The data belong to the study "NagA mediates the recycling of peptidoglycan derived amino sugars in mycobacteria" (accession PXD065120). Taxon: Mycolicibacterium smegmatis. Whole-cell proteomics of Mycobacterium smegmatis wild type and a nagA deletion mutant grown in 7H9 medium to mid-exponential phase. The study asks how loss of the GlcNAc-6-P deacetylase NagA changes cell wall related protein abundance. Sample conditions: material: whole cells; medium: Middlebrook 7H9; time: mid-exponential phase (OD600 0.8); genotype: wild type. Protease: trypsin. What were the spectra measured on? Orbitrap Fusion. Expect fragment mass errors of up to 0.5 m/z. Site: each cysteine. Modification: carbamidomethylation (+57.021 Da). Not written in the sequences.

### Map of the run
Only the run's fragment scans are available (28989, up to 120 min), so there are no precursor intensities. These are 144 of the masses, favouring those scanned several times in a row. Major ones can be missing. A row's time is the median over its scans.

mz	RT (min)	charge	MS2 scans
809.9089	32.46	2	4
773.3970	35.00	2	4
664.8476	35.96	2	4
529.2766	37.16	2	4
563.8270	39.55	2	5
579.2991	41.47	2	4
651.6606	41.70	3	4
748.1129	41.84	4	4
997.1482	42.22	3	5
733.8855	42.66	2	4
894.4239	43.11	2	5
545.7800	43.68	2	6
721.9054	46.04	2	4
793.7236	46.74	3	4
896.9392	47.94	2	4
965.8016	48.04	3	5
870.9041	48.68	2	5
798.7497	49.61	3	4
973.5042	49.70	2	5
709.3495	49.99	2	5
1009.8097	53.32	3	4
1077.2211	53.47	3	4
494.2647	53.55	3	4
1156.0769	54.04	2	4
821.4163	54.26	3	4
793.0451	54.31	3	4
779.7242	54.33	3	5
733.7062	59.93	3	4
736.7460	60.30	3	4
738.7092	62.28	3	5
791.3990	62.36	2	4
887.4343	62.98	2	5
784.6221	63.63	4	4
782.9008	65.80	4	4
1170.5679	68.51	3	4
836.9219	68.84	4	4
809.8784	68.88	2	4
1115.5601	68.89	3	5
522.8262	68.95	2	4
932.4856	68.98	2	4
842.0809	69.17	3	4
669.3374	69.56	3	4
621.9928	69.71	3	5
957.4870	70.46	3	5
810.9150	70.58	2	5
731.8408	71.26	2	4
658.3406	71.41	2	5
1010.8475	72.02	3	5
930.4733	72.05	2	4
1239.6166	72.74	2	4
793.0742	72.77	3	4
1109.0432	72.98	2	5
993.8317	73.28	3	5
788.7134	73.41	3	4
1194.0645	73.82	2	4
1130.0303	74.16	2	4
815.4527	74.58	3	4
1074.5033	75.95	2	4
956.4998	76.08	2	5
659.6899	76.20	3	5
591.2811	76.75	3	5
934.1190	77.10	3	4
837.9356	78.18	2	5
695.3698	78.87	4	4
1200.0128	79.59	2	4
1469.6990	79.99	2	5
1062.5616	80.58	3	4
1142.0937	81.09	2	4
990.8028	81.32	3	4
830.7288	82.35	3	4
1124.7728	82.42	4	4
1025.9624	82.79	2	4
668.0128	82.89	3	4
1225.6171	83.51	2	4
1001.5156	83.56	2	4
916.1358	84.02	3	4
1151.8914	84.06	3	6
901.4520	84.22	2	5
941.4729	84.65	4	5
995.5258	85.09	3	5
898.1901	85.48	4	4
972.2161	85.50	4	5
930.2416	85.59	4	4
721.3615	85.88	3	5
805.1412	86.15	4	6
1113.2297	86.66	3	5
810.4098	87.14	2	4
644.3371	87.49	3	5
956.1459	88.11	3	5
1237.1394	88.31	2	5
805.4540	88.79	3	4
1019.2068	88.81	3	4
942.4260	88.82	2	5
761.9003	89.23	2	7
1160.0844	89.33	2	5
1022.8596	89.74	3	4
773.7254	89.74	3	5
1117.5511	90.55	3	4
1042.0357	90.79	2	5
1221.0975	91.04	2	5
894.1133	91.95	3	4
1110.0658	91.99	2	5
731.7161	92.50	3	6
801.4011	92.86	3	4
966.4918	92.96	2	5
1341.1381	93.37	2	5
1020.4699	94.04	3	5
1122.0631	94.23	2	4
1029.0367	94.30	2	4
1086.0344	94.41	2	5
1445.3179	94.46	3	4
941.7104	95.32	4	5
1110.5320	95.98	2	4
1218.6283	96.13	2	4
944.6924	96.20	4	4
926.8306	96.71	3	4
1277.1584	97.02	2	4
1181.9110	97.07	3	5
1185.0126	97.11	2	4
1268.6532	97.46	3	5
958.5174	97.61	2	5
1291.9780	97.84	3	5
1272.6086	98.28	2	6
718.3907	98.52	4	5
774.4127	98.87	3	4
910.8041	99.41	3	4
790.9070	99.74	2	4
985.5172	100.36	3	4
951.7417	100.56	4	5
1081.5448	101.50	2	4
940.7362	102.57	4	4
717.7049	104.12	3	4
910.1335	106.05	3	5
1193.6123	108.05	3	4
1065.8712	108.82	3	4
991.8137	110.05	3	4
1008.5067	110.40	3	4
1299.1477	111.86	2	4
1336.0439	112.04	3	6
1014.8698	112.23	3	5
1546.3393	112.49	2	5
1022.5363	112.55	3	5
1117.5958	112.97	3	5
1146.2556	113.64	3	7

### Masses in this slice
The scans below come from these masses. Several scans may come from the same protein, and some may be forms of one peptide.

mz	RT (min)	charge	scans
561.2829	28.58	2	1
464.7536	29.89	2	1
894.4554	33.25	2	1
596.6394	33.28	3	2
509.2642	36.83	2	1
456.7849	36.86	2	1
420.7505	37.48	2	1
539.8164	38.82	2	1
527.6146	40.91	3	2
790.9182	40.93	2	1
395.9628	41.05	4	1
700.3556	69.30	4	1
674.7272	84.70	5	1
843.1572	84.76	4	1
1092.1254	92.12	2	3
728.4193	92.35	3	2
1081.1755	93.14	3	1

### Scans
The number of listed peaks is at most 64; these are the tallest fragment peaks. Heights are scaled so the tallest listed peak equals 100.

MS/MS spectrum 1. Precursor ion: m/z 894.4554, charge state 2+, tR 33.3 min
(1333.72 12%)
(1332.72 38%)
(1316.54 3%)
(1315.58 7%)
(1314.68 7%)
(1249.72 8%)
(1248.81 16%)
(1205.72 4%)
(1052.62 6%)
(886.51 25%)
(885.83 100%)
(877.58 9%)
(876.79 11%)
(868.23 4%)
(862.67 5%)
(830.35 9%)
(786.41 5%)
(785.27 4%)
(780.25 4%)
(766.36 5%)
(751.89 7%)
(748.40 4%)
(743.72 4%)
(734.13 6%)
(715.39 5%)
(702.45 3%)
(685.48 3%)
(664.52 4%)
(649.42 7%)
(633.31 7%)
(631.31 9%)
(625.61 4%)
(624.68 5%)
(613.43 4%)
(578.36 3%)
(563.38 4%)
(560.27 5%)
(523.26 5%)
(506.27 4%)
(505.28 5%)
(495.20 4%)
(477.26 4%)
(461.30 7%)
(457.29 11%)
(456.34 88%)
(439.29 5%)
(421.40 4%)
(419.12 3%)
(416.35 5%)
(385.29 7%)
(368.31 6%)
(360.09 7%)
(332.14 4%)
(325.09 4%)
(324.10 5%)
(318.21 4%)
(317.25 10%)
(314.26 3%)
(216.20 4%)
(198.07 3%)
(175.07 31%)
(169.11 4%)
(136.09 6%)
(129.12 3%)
Assignment: QSSGYPVVERNDAPIR
Confidence: 0.99
Next best: none close
From: Sulfurtransferase (MSMEG_1809, A0QTE3)
Labelled peaks: 885.83 = prec-H2O++, 456.34 = y4, 1332.72 = b12, 175.07 = y1, 1248.81 = y11-NH3, 1333.72 = b12 iso1, 457.29 = y4 iso1, 830.35 = y15++, 1249.72 = y11-NH3 iso1, 360.09 = b4, 1315.58 = b12-NH3, 385.29 = y3, 1314.68 = b12-H2O, 368.31 = y3-NH3, 1052.62 = y9-NH3, 136.09 = immonium Y, 439.29 = y4-NH3, 505.28 = b5-H2O, 523.26 = b5, 332.14 = a4, 495.20 = a5, 216.20 = b2, 1316.54 = b12-NH3 iso1, 685.48 = y6, 198.07 = b2-H2O

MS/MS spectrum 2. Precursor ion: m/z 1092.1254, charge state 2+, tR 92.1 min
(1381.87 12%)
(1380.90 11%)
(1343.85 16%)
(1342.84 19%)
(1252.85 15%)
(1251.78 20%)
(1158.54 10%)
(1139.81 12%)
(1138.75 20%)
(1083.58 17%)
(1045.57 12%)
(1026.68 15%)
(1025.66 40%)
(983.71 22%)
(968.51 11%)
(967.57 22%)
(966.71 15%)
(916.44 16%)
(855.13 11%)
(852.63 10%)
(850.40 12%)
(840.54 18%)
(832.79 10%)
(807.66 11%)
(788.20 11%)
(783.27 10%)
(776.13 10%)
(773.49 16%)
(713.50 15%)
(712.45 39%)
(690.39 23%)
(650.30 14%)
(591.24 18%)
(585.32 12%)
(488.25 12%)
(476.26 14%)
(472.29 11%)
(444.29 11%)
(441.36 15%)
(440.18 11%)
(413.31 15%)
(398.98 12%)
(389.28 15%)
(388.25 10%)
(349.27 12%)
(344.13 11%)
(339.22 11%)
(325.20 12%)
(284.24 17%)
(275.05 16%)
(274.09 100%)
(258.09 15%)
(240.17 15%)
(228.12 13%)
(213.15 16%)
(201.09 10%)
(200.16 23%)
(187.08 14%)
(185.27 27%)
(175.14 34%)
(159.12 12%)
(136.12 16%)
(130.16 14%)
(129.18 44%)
Assignment: AFKEDVLEILGKQPLIDVR
Confidence: 0.99
Next best: none close
From: Sulfurtransferase (MSMEG_1809, A0QTE3)
Labelled peaks: 274.09 = y2, 1025.66 = y9, 712.45 = y6, 175.14 = y1, 690.39 = b6, 1138.75 = y10, 1251.78 = y11, 591.24 = b5, 840.54 = y7, 1252.85 = y11 iso1, 713.50 = y6 iso1, 1026.68 = y9 iso1, 389.28 = y3, 476.26 = b4, 1139.81 = y10 iso1, 1045.57 = b9, 1380.90 = y12, 1158.54 = b10

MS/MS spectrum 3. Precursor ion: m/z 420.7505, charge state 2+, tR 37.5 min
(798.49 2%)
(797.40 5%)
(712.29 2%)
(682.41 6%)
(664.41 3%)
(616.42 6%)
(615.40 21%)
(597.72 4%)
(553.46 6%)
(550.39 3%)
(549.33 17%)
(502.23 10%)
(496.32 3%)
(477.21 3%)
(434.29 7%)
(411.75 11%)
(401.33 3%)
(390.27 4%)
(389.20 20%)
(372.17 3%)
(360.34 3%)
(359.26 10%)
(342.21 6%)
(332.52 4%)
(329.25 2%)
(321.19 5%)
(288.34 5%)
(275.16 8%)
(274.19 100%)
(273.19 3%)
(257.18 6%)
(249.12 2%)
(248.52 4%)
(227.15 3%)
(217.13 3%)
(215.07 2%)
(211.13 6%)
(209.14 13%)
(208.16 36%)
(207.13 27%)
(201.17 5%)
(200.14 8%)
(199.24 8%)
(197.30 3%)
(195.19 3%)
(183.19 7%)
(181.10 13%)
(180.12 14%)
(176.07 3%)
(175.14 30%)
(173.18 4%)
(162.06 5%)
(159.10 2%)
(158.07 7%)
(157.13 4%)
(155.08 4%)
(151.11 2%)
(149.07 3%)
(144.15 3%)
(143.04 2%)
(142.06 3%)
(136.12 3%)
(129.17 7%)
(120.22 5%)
Relative to scan 2, this peptide measures about 1342.75 Da lighter. Shared peaks include that scan's y1, y2 and y3.
Assignment: QPLIDVR
Confidence: 0.99
Next best: none close
From: Sulfurtransferase (MSMEG_1809, A0QTE3)
Labelled peaks: 274.19 = y2, 208.16 = b2-H2O, 175.14 = y1, 615.40 = y5, 389.20 = y3, 549.33 = b5-H2O, 411.75 = prec-H2O++, 502.23 = y4, 158.07 = y1-NH3, 434.29 = b4-H2O, 616.42 = y5 iso1, 257.18 = y2-NH3, 321.19 = b3-H2O, 390.27 = y3 iso1, 157.13 = y1-H2O, 372.17 = y3-NH3, 550.39 = b5-H2O iso1

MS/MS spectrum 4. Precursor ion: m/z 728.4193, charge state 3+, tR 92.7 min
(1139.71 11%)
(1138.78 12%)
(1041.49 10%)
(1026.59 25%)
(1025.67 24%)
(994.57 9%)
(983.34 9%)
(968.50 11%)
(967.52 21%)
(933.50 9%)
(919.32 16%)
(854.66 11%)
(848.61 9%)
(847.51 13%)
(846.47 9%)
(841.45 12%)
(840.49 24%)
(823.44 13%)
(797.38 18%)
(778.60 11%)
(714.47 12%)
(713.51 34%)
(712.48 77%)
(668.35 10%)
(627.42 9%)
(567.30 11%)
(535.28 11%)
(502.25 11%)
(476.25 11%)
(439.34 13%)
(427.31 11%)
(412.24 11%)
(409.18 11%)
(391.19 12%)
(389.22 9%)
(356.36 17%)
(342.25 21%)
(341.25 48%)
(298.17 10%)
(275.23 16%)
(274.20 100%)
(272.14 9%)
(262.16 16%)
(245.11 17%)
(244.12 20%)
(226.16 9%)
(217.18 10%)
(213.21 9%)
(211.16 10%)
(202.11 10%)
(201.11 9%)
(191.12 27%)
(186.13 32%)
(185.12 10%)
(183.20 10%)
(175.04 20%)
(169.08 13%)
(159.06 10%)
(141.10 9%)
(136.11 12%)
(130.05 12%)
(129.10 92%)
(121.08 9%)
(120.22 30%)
Same neutral mass as scan 2, in a different charge state. Recurring here: scan 2's b4, y1, y2, y3, y6, y7, y9 and y10.
Assignment: AFKEDVLEILGKQPLIDVR
Confidence: 0.99
Next best: none close
From: Sulfurtransferase (MSMEG_1809, A0QTE3)
Labelled peaks: 274.20 = y2, 712.48 = y6, 713.51 = y6 iso1, 120.22 = immonium F, 191.12 = a2, 1025.67 = y9, 840.49 = y7, 175.04 = y1, 919.32 = y16++, 823.44 = y7-NH3, 1138.78 = y10, 502.25 = y4, 476.25 = b4, 854.66 = y15++, 389.22 = y3, 983.34 = y17++, 201.11 = b2-H2O

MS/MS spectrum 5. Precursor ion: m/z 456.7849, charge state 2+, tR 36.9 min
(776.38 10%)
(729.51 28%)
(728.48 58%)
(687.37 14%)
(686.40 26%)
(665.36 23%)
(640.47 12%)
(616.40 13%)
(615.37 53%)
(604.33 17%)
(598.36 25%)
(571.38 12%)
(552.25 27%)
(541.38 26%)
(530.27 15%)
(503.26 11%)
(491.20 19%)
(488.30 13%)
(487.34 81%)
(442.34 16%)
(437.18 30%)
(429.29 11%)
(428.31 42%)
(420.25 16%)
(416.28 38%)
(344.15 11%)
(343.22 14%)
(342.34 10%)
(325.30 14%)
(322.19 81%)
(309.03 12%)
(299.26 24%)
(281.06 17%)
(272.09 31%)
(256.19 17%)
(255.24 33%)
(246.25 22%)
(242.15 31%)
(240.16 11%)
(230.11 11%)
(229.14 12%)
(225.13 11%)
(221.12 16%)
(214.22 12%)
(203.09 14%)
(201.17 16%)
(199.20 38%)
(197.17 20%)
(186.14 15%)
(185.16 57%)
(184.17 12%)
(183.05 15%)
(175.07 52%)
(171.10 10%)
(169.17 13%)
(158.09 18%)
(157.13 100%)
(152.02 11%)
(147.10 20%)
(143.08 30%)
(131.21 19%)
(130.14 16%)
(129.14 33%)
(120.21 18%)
Assignment: AILQAGIAR
Confidence: 0.99
Next best: none close
From: Imidazolonepropionase (hutI, A0QRN6)
Labelled peaks: 157.13 = a2, 487.34 = y5, 728.48 = y7, 185.16 = b2, 615.37 = y6, 175.07 = y1, 416.28 = y4, 729.51 = y7 iso1, 598.36 = y6-NH3, 246.25 = y2, 488.30 = y5 iso1, 616.40 = y6 iso1, 229.14 = y2-NH3

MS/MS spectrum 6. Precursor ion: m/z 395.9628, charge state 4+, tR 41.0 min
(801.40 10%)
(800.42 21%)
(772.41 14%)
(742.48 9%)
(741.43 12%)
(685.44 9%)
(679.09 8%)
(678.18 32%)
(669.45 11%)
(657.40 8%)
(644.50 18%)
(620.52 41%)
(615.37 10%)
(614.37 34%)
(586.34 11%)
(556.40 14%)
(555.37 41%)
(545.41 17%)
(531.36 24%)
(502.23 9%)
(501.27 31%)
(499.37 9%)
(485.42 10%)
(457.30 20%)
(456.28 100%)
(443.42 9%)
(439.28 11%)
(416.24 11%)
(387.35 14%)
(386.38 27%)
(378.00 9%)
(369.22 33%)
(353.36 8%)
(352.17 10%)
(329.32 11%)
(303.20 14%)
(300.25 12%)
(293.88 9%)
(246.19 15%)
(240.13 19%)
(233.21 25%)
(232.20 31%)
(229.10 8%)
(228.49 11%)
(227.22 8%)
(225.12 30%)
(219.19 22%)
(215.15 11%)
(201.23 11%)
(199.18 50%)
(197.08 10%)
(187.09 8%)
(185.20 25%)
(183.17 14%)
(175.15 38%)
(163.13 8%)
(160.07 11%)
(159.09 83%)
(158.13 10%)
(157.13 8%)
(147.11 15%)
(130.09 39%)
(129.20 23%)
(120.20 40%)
Assignment: LLDGGRDLWVSHGR
Confidence: 0.99
Next best: none close
From: Sulfurtransferase (MSMEG_1809, A0QTE3)
Labelled peaks: 456.28 = y4 or b5, 159.09 = immonium W, 199.18 = a2, 620.52 = y11++, 555.37 = y5, 175.15 = y1, 369.22 = y3, 678.18 = y12++, 232.20 = y2, 556.40 = y5 iso1, 741.43 = y6, 215.15 = y2-NH3, 439.28 = y4-NH3 or b5-NH3, 352.17 = y3-NH3, 485.42 = y8++, 158.13 = y1-NH3, 227.22 = b2, 157.13 = y1-H2O

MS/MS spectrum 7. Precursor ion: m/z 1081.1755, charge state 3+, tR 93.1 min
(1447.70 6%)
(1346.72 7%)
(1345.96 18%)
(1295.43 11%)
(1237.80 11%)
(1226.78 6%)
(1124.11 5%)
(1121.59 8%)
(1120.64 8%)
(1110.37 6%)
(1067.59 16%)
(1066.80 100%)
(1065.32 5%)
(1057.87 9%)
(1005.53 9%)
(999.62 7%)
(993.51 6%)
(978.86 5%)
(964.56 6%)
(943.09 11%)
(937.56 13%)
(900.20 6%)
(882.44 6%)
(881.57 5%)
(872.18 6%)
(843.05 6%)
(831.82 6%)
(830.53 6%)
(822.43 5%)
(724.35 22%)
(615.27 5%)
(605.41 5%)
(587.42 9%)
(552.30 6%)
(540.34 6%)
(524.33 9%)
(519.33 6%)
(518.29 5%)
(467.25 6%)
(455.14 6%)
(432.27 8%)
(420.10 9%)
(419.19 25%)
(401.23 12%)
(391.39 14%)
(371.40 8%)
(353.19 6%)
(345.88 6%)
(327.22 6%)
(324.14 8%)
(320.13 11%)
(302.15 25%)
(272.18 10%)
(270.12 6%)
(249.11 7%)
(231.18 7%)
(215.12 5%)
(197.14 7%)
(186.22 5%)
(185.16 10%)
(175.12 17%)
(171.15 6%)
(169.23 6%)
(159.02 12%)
Assignment: IDWHTDLNDPHVRDYINGEQFAALMDR
Confidence: 0.90
Next best: none close
From: Sulfurtransferase (MSMEG_1809, A0QTE3)
Labelled peaks: 1066.80 = y18++, 1345.96 = y23++ or b23-H2O++, 175.12 = y1, 159.02 = immonium W, 943.09 = y24+++, 1237.80 = y21++, 1295.43 = y22++, 272.18 = y2-H2O, 1005.53 = y25+++, 524.33 = a4, 1057.87 = y18-H2O++ or y18-NH3++, 587.42 = y5-H2O, 552.30 = b4, 900.20 = y15++, 327.22 = b5++, 1110.37 = b9, 1124.11 = y19++, 881.57 = b7, 605.41 = y5

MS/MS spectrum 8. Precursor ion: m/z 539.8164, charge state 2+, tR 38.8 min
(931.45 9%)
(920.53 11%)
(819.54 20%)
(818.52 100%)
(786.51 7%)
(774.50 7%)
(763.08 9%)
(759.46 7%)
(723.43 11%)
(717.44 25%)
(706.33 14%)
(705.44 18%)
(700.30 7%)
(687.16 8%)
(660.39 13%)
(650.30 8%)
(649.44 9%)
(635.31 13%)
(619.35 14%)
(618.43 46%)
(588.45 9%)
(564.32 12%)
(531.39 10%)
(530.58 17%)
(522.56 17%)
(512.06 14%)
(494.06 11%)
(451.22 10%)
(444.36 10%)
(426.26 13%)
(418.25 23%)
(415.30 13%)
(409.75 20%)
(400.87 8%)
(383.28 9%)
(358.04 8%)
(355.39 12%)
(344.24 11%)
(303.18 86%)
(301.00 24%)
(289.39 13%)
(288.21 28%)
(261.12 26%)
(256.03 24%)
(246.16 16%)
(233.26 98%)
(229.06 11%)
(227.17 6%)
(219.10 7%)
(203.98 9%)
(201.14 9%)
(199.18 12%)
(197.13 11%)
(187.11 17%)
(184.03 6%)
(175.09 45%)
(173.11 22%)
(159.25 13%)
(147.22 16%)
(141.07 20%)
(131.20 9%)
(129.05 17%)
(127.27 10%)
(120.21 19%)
Assignment: FITVSLDKR
Confidence: 0.99
Next best: none close
From: DUF3830 domain-containing protein (MSMEG_2498, A0QV99)
Labelled peaks: 818.52 = y7, 233.26 = a2, 303.18 = y2, 618.43 = y5, 175.09 = y1, 261.12 = b2, 717.44 = y6, 418.25 = y3, 819.54 = y7 iso1, 409.75 = y7++, 619.35 = y5 iso1, 344.24 = b3-H2O, 931.45 = y8, 700.30 = y6-NH3, 759.46 = b7-NH3

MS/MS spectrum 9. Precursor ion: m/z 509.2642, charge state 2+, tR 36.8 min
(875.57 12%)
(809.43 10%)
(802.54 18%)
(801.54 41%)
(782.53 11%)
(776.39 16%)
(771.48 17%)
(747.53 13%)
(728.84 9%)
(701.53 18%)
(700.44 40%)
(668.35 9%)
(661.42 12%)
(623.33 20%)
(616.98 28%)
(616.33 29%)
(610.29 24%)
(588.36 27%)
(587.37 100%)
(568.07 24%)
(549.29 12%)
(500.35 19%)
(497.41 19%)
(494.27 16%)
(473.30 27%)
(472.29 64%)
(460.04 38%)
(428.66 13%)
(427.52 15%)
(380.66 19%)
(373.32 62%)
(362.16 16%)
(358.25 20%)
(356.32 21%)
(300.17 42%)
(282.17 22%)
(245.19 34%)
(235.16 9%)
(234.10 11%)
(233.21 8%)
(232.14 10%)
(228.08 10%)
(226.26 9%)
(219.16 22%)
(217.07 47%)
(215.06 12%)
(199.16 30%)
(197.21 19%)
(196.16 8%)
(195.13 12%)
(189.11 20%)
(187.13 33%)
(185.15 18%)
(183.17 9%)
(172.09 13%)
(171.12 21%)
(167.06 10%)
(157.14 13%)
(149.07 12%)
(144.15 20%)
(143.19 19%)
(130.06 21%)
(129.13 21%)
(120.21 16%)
Assignment: DTTLDVPTR
Confidence: 0.99
Next best: none close
From: Sulfurtransferase (MSMEG_1809, A0QTE3)
Labelled peaks: 587.37 = y5, 472.29 = y4, 373.32 = y3, 217.07 = b2, 300.17 = b3-H2O, 801.54 = y7, 700.44 = y6, 199.16 = b2-H2O, 588.36 = y5 iso1, 473.30 = y4 iso1, 189.11 = a2, 500.35 = prec-H2O++, 802.54 = y7 iso1, 701.53 = y6 iso1, 157.14 = y1-H2O

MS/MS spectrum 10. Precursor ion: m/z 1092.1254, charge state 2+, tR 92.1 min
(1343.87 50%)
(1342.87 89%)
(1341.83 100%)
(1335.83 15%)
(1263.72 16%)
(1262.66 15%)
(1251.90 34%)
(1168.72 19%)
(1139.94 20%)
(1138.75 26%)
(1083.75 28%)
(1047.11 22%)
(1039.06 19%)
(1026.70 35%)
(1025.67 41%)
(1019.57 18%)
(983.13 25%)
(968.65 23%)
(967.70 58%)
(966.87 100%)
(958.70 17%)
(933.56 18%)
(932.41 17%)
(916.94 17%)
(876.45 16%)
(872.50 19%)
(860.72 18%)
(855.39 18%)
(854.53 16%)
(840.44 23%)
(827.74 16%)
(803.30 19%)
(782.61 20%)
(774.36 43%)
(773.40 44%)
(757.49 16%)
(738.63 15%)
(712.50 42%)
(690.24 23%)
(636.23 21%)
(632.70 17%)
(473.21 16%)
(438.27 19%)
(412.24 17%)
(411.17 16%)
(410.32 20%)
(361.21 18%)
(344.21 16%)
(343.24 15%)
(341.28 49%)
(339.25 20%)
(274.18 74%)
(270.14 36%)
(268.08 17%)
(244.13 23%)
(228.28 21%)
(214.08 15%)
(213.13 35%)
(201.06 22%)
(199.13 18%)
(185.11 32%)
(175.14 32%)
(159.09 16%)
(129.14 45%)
Same precursor as scan 2 and at about the same time. The peaks in common include that scan's y1, y2, y6, y7, y9, y10 and y11.
Assignment: AFKEDVLEILGKQPLIDVR
Confidence: 0.99
Next best: none close
From: Sulfurtransferase (MSMEG_1809, A0QTE3)
Labelled peaks: 274.18 = y2, 712.50 = y6, 1025.67 = y9, 1251.90 = y11, 175.14 = y1, 1138.75 = y10, 983.13 = y17++, 968.65 = y8, 840.44 = y7, 201.06 = b2-H2O, 1139.94 = y10 iso1, 932.41 = b8, 854.53 = y15++, 738.63 = y13-H2O++

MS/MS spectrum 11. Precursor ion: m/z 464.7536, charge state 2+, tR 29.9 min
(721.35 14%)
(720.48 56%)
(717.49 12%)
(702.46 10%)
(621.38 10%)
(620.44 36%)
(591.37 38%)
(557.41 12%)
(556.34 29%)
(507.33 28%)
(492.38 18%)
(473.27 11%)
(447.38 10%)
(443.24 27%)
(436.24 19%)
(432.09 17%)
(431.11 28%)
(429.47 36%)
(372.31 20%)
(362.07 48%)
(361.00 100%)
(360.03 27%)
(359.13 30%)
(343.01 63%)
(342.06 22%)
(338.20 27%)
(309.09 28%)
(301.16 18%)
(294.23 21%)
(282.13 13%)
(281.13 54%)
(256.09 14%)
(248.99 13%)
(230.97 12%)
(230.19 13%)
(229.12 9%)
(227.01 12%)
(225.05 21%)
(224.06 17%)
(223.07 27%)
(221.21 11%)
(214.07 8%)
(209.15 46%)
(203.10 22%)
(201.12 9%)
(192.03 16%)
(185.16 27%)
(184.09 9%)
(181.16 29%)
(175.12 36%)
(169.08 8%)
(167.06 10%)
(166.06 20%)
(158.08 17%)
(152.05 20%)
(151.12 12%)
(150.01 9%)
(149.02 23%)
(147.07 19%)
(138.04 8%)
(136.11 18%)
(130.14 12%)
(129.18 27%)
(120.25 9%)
Assignment: AHEVLGFR
Confidence: 0.99
Next best: none close
From: NAD-dependent epimerase/dehydratase (MSMEG_0991, A0QR55)
Labelled peaks: 361.00 = y6++, 720.48 = y6, 209.15 = b2, 591.37 = y5, 429.47 = y7++, 175.12 = y1, 181.16 = a2, 338.20 = b3, 492.38 = y4, 721.35 = y6 iso1, 702.46 = y6-H2O, 120.25 = immonium F

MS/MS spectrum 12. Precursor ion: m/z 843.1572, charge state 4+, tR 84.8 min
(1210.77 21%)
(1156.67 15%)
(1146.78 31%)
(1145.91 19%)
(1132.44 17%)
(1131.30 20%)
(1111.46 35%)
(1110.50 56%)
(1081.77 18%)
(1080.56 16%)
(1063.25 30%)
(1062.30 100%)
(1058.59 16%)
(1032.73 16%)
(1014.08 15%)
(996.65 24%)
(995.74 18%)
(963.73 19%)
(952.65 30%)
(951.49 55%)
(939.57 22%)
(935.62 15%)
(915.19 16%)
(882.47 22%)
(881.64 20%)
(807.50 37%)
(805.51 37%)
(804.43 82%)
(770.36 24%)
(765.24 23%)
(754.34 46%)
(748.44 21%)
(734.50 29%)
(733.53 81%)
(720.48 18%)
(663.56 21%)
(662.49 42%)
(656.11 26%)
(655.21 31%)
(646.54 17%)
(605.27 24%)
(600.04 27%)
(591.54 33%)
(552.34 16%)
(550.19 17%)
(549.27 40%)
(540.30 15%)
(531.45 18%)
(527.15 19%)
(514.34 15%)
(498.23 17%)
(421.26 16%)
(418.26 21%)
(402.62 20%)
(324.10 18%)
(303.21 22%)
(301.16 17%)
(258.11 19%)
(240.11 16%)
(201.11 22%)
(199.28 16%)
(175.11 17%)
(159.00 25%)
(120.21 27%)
Against scan 7, the neutral mass is about 128.10 Da heavier. Shared peaks include scan 7's b4 and b9. Moved by the same mass: scan 7's y1 to 303.21 (y2 here), y5 to 733.53 (y6 here).
Assignment: IDWHTDLNDPHVRDYINGEQFAALMDRK
Confidence: 0.99
Next best: none close
From: Sulfurtransferase (MSMEG_1809, A0QTE3)
Labelled peaks: 804.43 = y7, 733.53 = y6, 1110.50 = b9, 951.49 = y8, 754.34 = y19+++, 662.49 = y5, 549.27 = y4, 805.51 = y7 iso1, 1111.46 = b9 iso1, 952.65 = y8 iso1, 734.50 = y6 iso1, 120.21 = immonium F, 159.00 = immonium W, 939.57 = b15++, 201.11 = a2, 303.21 = y2, 418.26 = y3, 663.56 = y5 iso1, 1145.91 = b19++, 1081.77 = b18++, 498.23 = b8++, 550.19 = y4 iso1, 552.34 = b4, 540.30 = y9++

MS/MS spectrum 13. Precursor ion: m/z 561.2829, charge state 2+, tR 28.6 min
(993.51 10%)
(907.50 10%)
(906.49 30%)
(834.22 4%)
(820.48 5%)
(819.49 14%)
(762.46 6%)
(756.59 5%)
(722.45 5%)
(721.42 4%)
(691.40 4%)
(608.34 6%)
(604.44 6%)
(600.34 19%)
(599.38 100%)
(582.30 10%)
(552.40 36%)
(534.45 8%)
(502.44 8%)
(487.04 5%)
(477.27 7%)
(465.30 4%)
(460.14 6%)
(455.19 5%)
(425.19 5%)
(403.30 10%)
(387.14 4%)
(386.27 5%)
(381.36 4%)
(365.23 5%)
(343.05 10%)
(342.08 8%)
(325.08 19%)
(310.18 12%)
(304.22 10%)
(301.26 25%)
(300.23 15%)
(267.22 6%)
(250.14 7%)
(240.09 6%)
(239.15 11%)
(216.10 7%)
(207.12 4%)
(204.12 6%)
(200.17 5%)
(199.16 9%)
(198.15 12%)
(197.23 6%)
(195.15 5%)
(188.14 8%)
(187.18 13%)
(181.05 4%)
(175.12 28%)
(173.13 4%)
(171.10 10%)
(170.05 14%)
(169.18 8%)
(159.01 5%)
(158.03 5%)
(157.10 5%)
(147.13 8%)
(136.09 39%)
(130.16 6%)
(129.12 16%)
Assignment: QSSGYPVVER
Confidence: 0.99
Next best: none close
From: Sulfurtransferase (MSMEG_1809, A0QTE3)
Labelled peaks: 599.38 = y5, 136.09 = immonium Y, 552.40 = prec-H2O++, 906.49 = y8, 175.12 = y1, 600.34 = y5 iso1, 300.23 = y5++, 819.49 = y7, 198.15 = b2-H2O, 403.30 = y3, 907.50 = y8 iso1, 993.51 = y9, 304.22 = y2, 343.05 = b4-NH3, 582.30 = y5-NH3, 502.44 = y4, 342.08 = b4-H2O, 216.10 = b2, 762.46 = y6, 820.48 = y7 iso1, 157.10 = y1-H2O, 386.27 = y3-NH3, 691.40 = a7

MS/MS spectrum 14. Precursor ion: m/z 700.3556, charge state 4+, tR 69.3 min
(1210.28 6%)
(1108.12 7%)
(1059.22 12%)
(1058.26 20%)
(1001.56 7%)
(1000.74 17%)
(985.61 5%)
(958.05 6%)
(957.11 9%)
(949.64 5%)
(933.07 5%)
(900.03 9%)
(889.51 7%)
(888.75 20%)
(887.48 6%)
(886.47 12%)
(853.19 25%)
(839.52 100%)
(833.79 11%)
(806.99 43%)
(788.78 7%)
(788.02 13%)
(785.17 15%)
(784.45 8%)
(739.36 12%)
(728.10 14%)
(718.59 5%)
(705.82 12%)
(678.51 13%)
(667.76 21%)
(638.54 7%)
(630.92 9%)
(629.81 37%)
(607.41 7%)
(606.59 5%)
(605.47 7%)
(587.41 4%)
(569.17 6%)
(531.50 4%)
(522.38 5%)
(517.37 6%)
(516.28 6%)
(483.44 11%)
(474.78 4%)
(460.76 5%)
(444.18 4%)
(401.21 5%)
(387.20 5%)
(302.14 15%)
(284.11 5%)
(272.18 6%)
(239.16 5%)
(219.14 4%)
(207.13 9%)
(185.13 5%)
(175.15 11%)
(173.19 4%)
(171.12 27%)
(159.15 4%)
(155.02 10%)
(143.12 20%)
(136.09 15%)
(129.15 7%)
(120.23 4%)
Assignment: AVIPGFVDSHAHLVFAGDRSEEFAAR
Confidence: 0.99
Next best: none close
From: Imidazolonepropionase (hutI, A0QRN6)
Labelled peaks: 839.52 = y23+++, 806.99 = y22+++, 171.12 = b2, 853.19 = y15++, 667.76 = y18+++, 888.75 = y16++, 143.12 = a2, 1058.26 = y19++, 1000.74 = y18++, 728.10 = y13++, 678.51 = y12++, 788.02 = y21+++, 886.47 = b9, 705.82 = y19+++, 483.44 = y8++, 175.15 = y1, 957.11 = y17++, 784.45 = y14++, 887.48 = b9 iso1, 284.11 = b3, 159.15 = y3++, 120.23 = immonium F

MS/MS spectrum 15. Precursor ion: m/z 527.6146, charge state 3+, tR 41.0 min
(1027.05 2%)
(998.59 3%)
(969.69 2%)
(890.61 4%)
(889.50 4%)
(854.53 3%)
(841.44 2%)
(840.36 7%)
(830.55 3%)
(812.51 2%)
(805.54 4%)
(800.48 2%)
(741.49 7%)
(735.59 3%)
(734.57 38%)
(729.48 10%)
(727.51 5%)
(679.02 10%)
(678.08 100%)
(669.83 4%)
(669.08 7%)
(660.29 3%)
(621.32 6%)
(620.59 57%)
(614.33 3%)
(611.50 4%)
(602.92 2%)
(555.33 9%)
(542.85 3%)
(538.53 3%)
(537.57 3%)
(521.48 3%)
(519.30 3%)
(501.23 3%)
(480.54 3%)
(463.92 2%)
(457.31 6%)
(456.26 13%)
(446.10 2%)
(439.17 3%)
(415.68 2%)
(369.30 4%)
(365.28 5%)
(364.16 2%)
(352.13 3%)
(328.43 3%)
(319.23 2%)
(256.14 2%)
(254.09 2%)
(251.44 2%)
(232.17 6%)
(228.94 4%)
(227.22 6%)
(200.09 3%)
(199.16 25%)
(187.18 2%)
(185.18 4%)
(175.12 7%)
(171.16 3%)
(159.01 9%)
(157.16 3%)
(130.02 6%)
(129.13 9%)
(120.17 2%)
The same neutral mass as scan 6, at another charge and at about the same time. Recurring here: scan 6's b2, y1, y2, y3, y5, y6, y11++ and y12++.
Assignment: LLDGGRDLWVSHGR
Confidence: 0.99
Next best: none close
From: Sulfurtransferase (MSMEG_1809, A0QTE3)
Labelled peaks: 678.08 = y12++, 620.59 = y11++, 734.57 = y13++, 199.16 = a2, 456.26 = y4 or b5, 159.01 = immonium W, 555.33 = y5, 741.49 = y6, 175.12 = y1, 227.22 = b2, 232.17 = y2, 727.51 = b7, 185.18 = y3++, 369.30 = y3, 157.16 = y1-H2O, 854.53 = y7

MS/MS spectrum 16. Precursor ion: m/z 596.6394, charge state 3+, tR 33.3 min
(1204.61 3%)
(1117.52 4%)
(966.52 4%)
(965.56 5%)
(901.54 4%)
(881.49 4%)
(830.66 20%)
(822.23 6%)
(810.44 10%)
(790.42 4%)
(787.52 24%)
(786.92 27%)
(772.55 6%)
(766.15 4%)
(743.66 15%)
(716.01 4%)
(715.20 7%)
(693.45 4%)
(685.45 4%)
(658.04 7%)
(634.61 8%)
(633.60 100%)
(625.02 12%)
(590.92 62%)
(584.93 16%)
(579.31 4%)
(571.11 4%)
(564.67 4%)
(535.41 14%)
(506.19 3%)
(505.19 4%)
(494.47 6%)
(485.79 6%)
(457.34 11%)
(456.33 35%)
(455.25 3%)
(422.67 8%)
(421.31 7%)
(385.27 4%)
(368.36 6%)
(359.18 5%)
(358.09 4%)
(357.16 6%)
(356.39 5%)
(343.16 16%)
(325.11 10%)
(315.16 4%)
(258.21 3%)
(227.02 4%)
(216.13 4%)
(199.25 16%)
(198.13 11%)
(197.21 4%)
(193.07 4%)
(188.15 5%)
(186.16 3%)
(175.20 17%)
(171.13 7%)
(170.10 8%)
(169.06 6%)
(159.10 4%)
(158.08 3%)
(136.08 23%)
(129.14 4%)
The same neutral mass as scan 1, in a different charge state and at about the same time. The peaks in common include that scan's b2, y1, y3, y4, y6 and y15++.
Assignment: QSSGYPVVERNDAPIR
Confidence: 0.99
Next best: none close
From: Sulfurtransferase (MSMEG_1809, A0QTE3)
Labelled peaks: 633.60 = y11++, 590.92 = prec-H2O+++, 456.33 = y4, 786.92 = y14++, 136.08 = immonium Y, 830.66 = y15++, 175.20 = y1, 343.16 = b4-NH3 or y6++, 584.93 = y10++, 743.66 = y13++, 535.41 = y9++, 457.34 = y4 iso1, 198.13 = b2-H2O, 422.67 = y11+++, 421.31 = y7++, 485.79 = y8++, 188.15 = a2, 216.13 = b2, 385.27 = y3, 505.19 = b5-H2O, 685.45 = y6, 158.08 = y1-NH3

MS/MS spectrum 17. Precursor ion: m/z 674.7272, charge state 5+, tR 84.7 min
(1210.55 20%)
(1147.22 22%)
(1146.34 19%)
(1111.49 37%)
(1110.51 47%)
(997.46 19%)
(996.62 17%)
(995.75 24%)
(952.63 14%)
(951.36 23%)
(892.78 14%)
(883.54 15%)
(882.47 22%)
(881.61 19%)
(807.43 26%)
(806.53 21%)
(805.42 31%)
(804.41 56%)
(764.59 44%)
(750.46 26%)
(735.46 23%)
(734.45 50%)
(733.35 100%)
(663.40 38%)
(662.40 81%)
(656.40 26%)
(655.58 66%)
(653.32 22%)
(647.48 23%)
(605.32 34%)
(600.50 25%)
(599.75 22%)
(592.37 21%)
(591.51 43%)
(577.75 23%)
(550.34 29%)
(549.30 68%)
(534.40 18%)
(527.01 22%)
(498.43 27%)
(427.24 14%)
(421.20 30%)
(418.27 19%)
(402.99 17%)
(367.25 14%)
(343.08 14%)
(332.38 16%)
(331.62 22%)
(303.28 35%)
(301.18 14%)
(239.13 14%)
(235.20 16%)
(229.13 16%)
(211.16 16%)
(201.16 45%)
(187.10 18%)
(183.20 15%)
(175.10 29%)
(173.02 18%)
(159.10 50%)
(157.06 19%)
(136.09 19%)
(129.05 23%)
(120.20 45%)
The same neutral mass as scan 12, at another charge and at about the same time. Shared peaks include that scan's b9, b19++, y2, y3, y4, y5, y6 and y7.
Assignment: IDWHTDLNDPHVRDYINGEQFAALMDRK
Confidence: 0.99
Next best: none close
From: Sulfurtransferase (MSMEG_1809, A0QTE3)
Labelled peaks: 733.35 = y6, 662.40 = y5, 549.30 = y4, 804.41 = y7, 734.45 = y6 iso1, 159.10 = immonium W, 1110.51 = b9, 120.20 = immonium F, 201.16 = a2, 764.59 = b19+++, 663.40 = y5 iso1, 1111.49 = b9 iso1, 303.28 = y2, 805.42 = y7 iso1, 550.34 = y4 iso1, 498.43 = b8++, 653.32 = b5, 1210.55 = b20++, 1146.34 = b19++, 418.27 = y3, 136.09 = immonium Y, 402.99 = y7++, 211.16 = b2-H2O, 229.13 = b2, 367.25 = y6++

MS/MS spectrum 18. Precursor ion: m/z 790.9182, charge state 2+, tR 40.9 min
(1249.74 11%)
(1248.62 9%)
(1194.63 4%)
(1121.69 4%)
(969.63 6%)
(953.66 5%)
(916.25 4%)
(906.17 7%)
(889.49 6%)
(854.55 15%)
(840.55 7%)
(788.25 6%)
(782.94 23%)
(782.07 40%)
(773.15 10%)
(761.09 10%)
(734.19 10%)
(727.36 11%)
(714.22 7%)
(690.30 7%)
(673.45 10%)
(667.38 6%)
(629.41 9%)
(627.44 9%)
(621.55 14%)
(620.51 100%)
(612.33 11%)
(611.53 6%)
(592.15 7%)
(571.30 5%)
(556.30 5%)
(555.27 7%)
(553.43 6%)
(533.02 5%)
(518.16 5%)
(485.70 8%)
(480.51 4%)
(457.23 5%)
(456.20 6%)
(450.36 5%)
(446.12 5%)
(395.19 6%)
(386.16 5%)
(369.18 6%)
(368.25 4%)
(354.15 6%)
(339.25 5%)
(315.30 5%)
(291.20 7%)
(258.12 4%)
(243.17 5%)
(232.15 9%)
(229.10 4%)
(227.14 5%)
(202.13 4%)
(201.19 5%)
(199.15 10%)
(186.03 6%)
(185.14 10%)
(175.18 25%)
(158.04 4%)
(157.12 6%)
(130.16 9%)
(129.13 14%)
The same neutral mass as scan 15, in a different charge state and at about the same time. The peaks in common include that scan's b2, b7, y1, y2, y3, y5, y7 and y11++.
Assignment: LLDGGRDLWVSHGR
Confidence: 0.99
Next best: none close
From: Sulfurtransferase (MSMEG_1809, A0QTE3)
Labelled peaks: 620.51 = y11++, 782.07 = prec-H2O++, 175.18 = y1, 854.55 = y7, 612.33 = b6, 727.36 = b7, 199.15 = a2, 232.15 = y2, 555.27 = y5, 840.55 = b8, 157.12 = y1-H2O, 969.63 = y8, 369.18 = y3, 227.14 = b2, 1194.63 = b11-H2O

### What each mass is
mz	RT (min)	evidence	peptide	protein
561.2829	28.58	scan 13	QSSGYPVVER	Sulfurtransferase (A0QTE3)
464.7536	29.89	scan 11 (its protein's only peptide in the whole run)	AHEVLGFR	NAD-dependent epimerase/dehydratase (A0QR55) (rests on one peptide)
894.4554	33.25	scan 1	QSSGYPVVERNDAPIR	Sulfurtransferase (A0QTE3)
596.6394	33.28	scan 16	QSSGYPVVERNDAPIR	Sulfurtransferase (A0QTE3)
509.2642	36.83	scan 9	DTTLDVPTR	Sulfurtransferase (A0QTE3)
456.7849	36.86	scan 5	AILQAGIAR	hutI
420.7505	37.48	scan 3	QPLIDVR	Sulfurtransferase (A0QTE3)
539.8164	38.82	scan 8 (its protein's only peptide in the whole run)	FITVSLDKR	DUF3830 domain-containing protein (A0QV99) (rests on one peptide)
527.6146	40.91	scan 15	LLDGGRDLWVSHGR	Sulfurtransferase (A0QTE3)
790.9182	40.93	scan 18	LLDGGRDLWVSHGR	Sulfurtransferase (A0QTE3)
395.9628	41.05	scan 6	LLDGGRDLWVSHGR	Sulfurtransferase (A0QTE3)
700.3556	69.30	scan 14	AVIPGFVDSHAHLVFAGDRSEEFAAR	hutI
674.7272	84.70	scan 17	IDWHTDLNDPHVRDYINGEQFAALMDRK	Sulfurtransferase (A0QTE3)
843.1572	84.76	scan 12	IDWHTDLNDPHVRDYINGEQFAALMDRK	Sulfurtransferase (A0QTE3)
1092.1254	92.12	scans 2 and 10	AFKEDVLEILGKQPLIDVR	Sulfurtransferase (A0QTE3)
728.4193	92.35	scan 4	AFKEDVLEILGKQPLIDVR	Sulfurtransferase (A0QTE3)
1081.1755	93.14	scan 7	IDWHTDLNDPHVRDYINGEQFAALMDR	Sulfurtransferase (A0QTE3)

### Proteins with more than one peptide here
- Scans 1, 2, 3, 4, 6, 7, 9, 10, 12, 13, 15, 16, 17 and 18: 8 peptides of Sulfurtransferase (MSMEG_1809, A0QTE3). These scans cover residues 58-85 and 121-178 of its 295 residues.
- Scans 5 and 14: 2 peptides of Imidazolonepropionase (hutI, A0QRN6). These scans cover residues 61-86 and 212-220 of its 396 residues.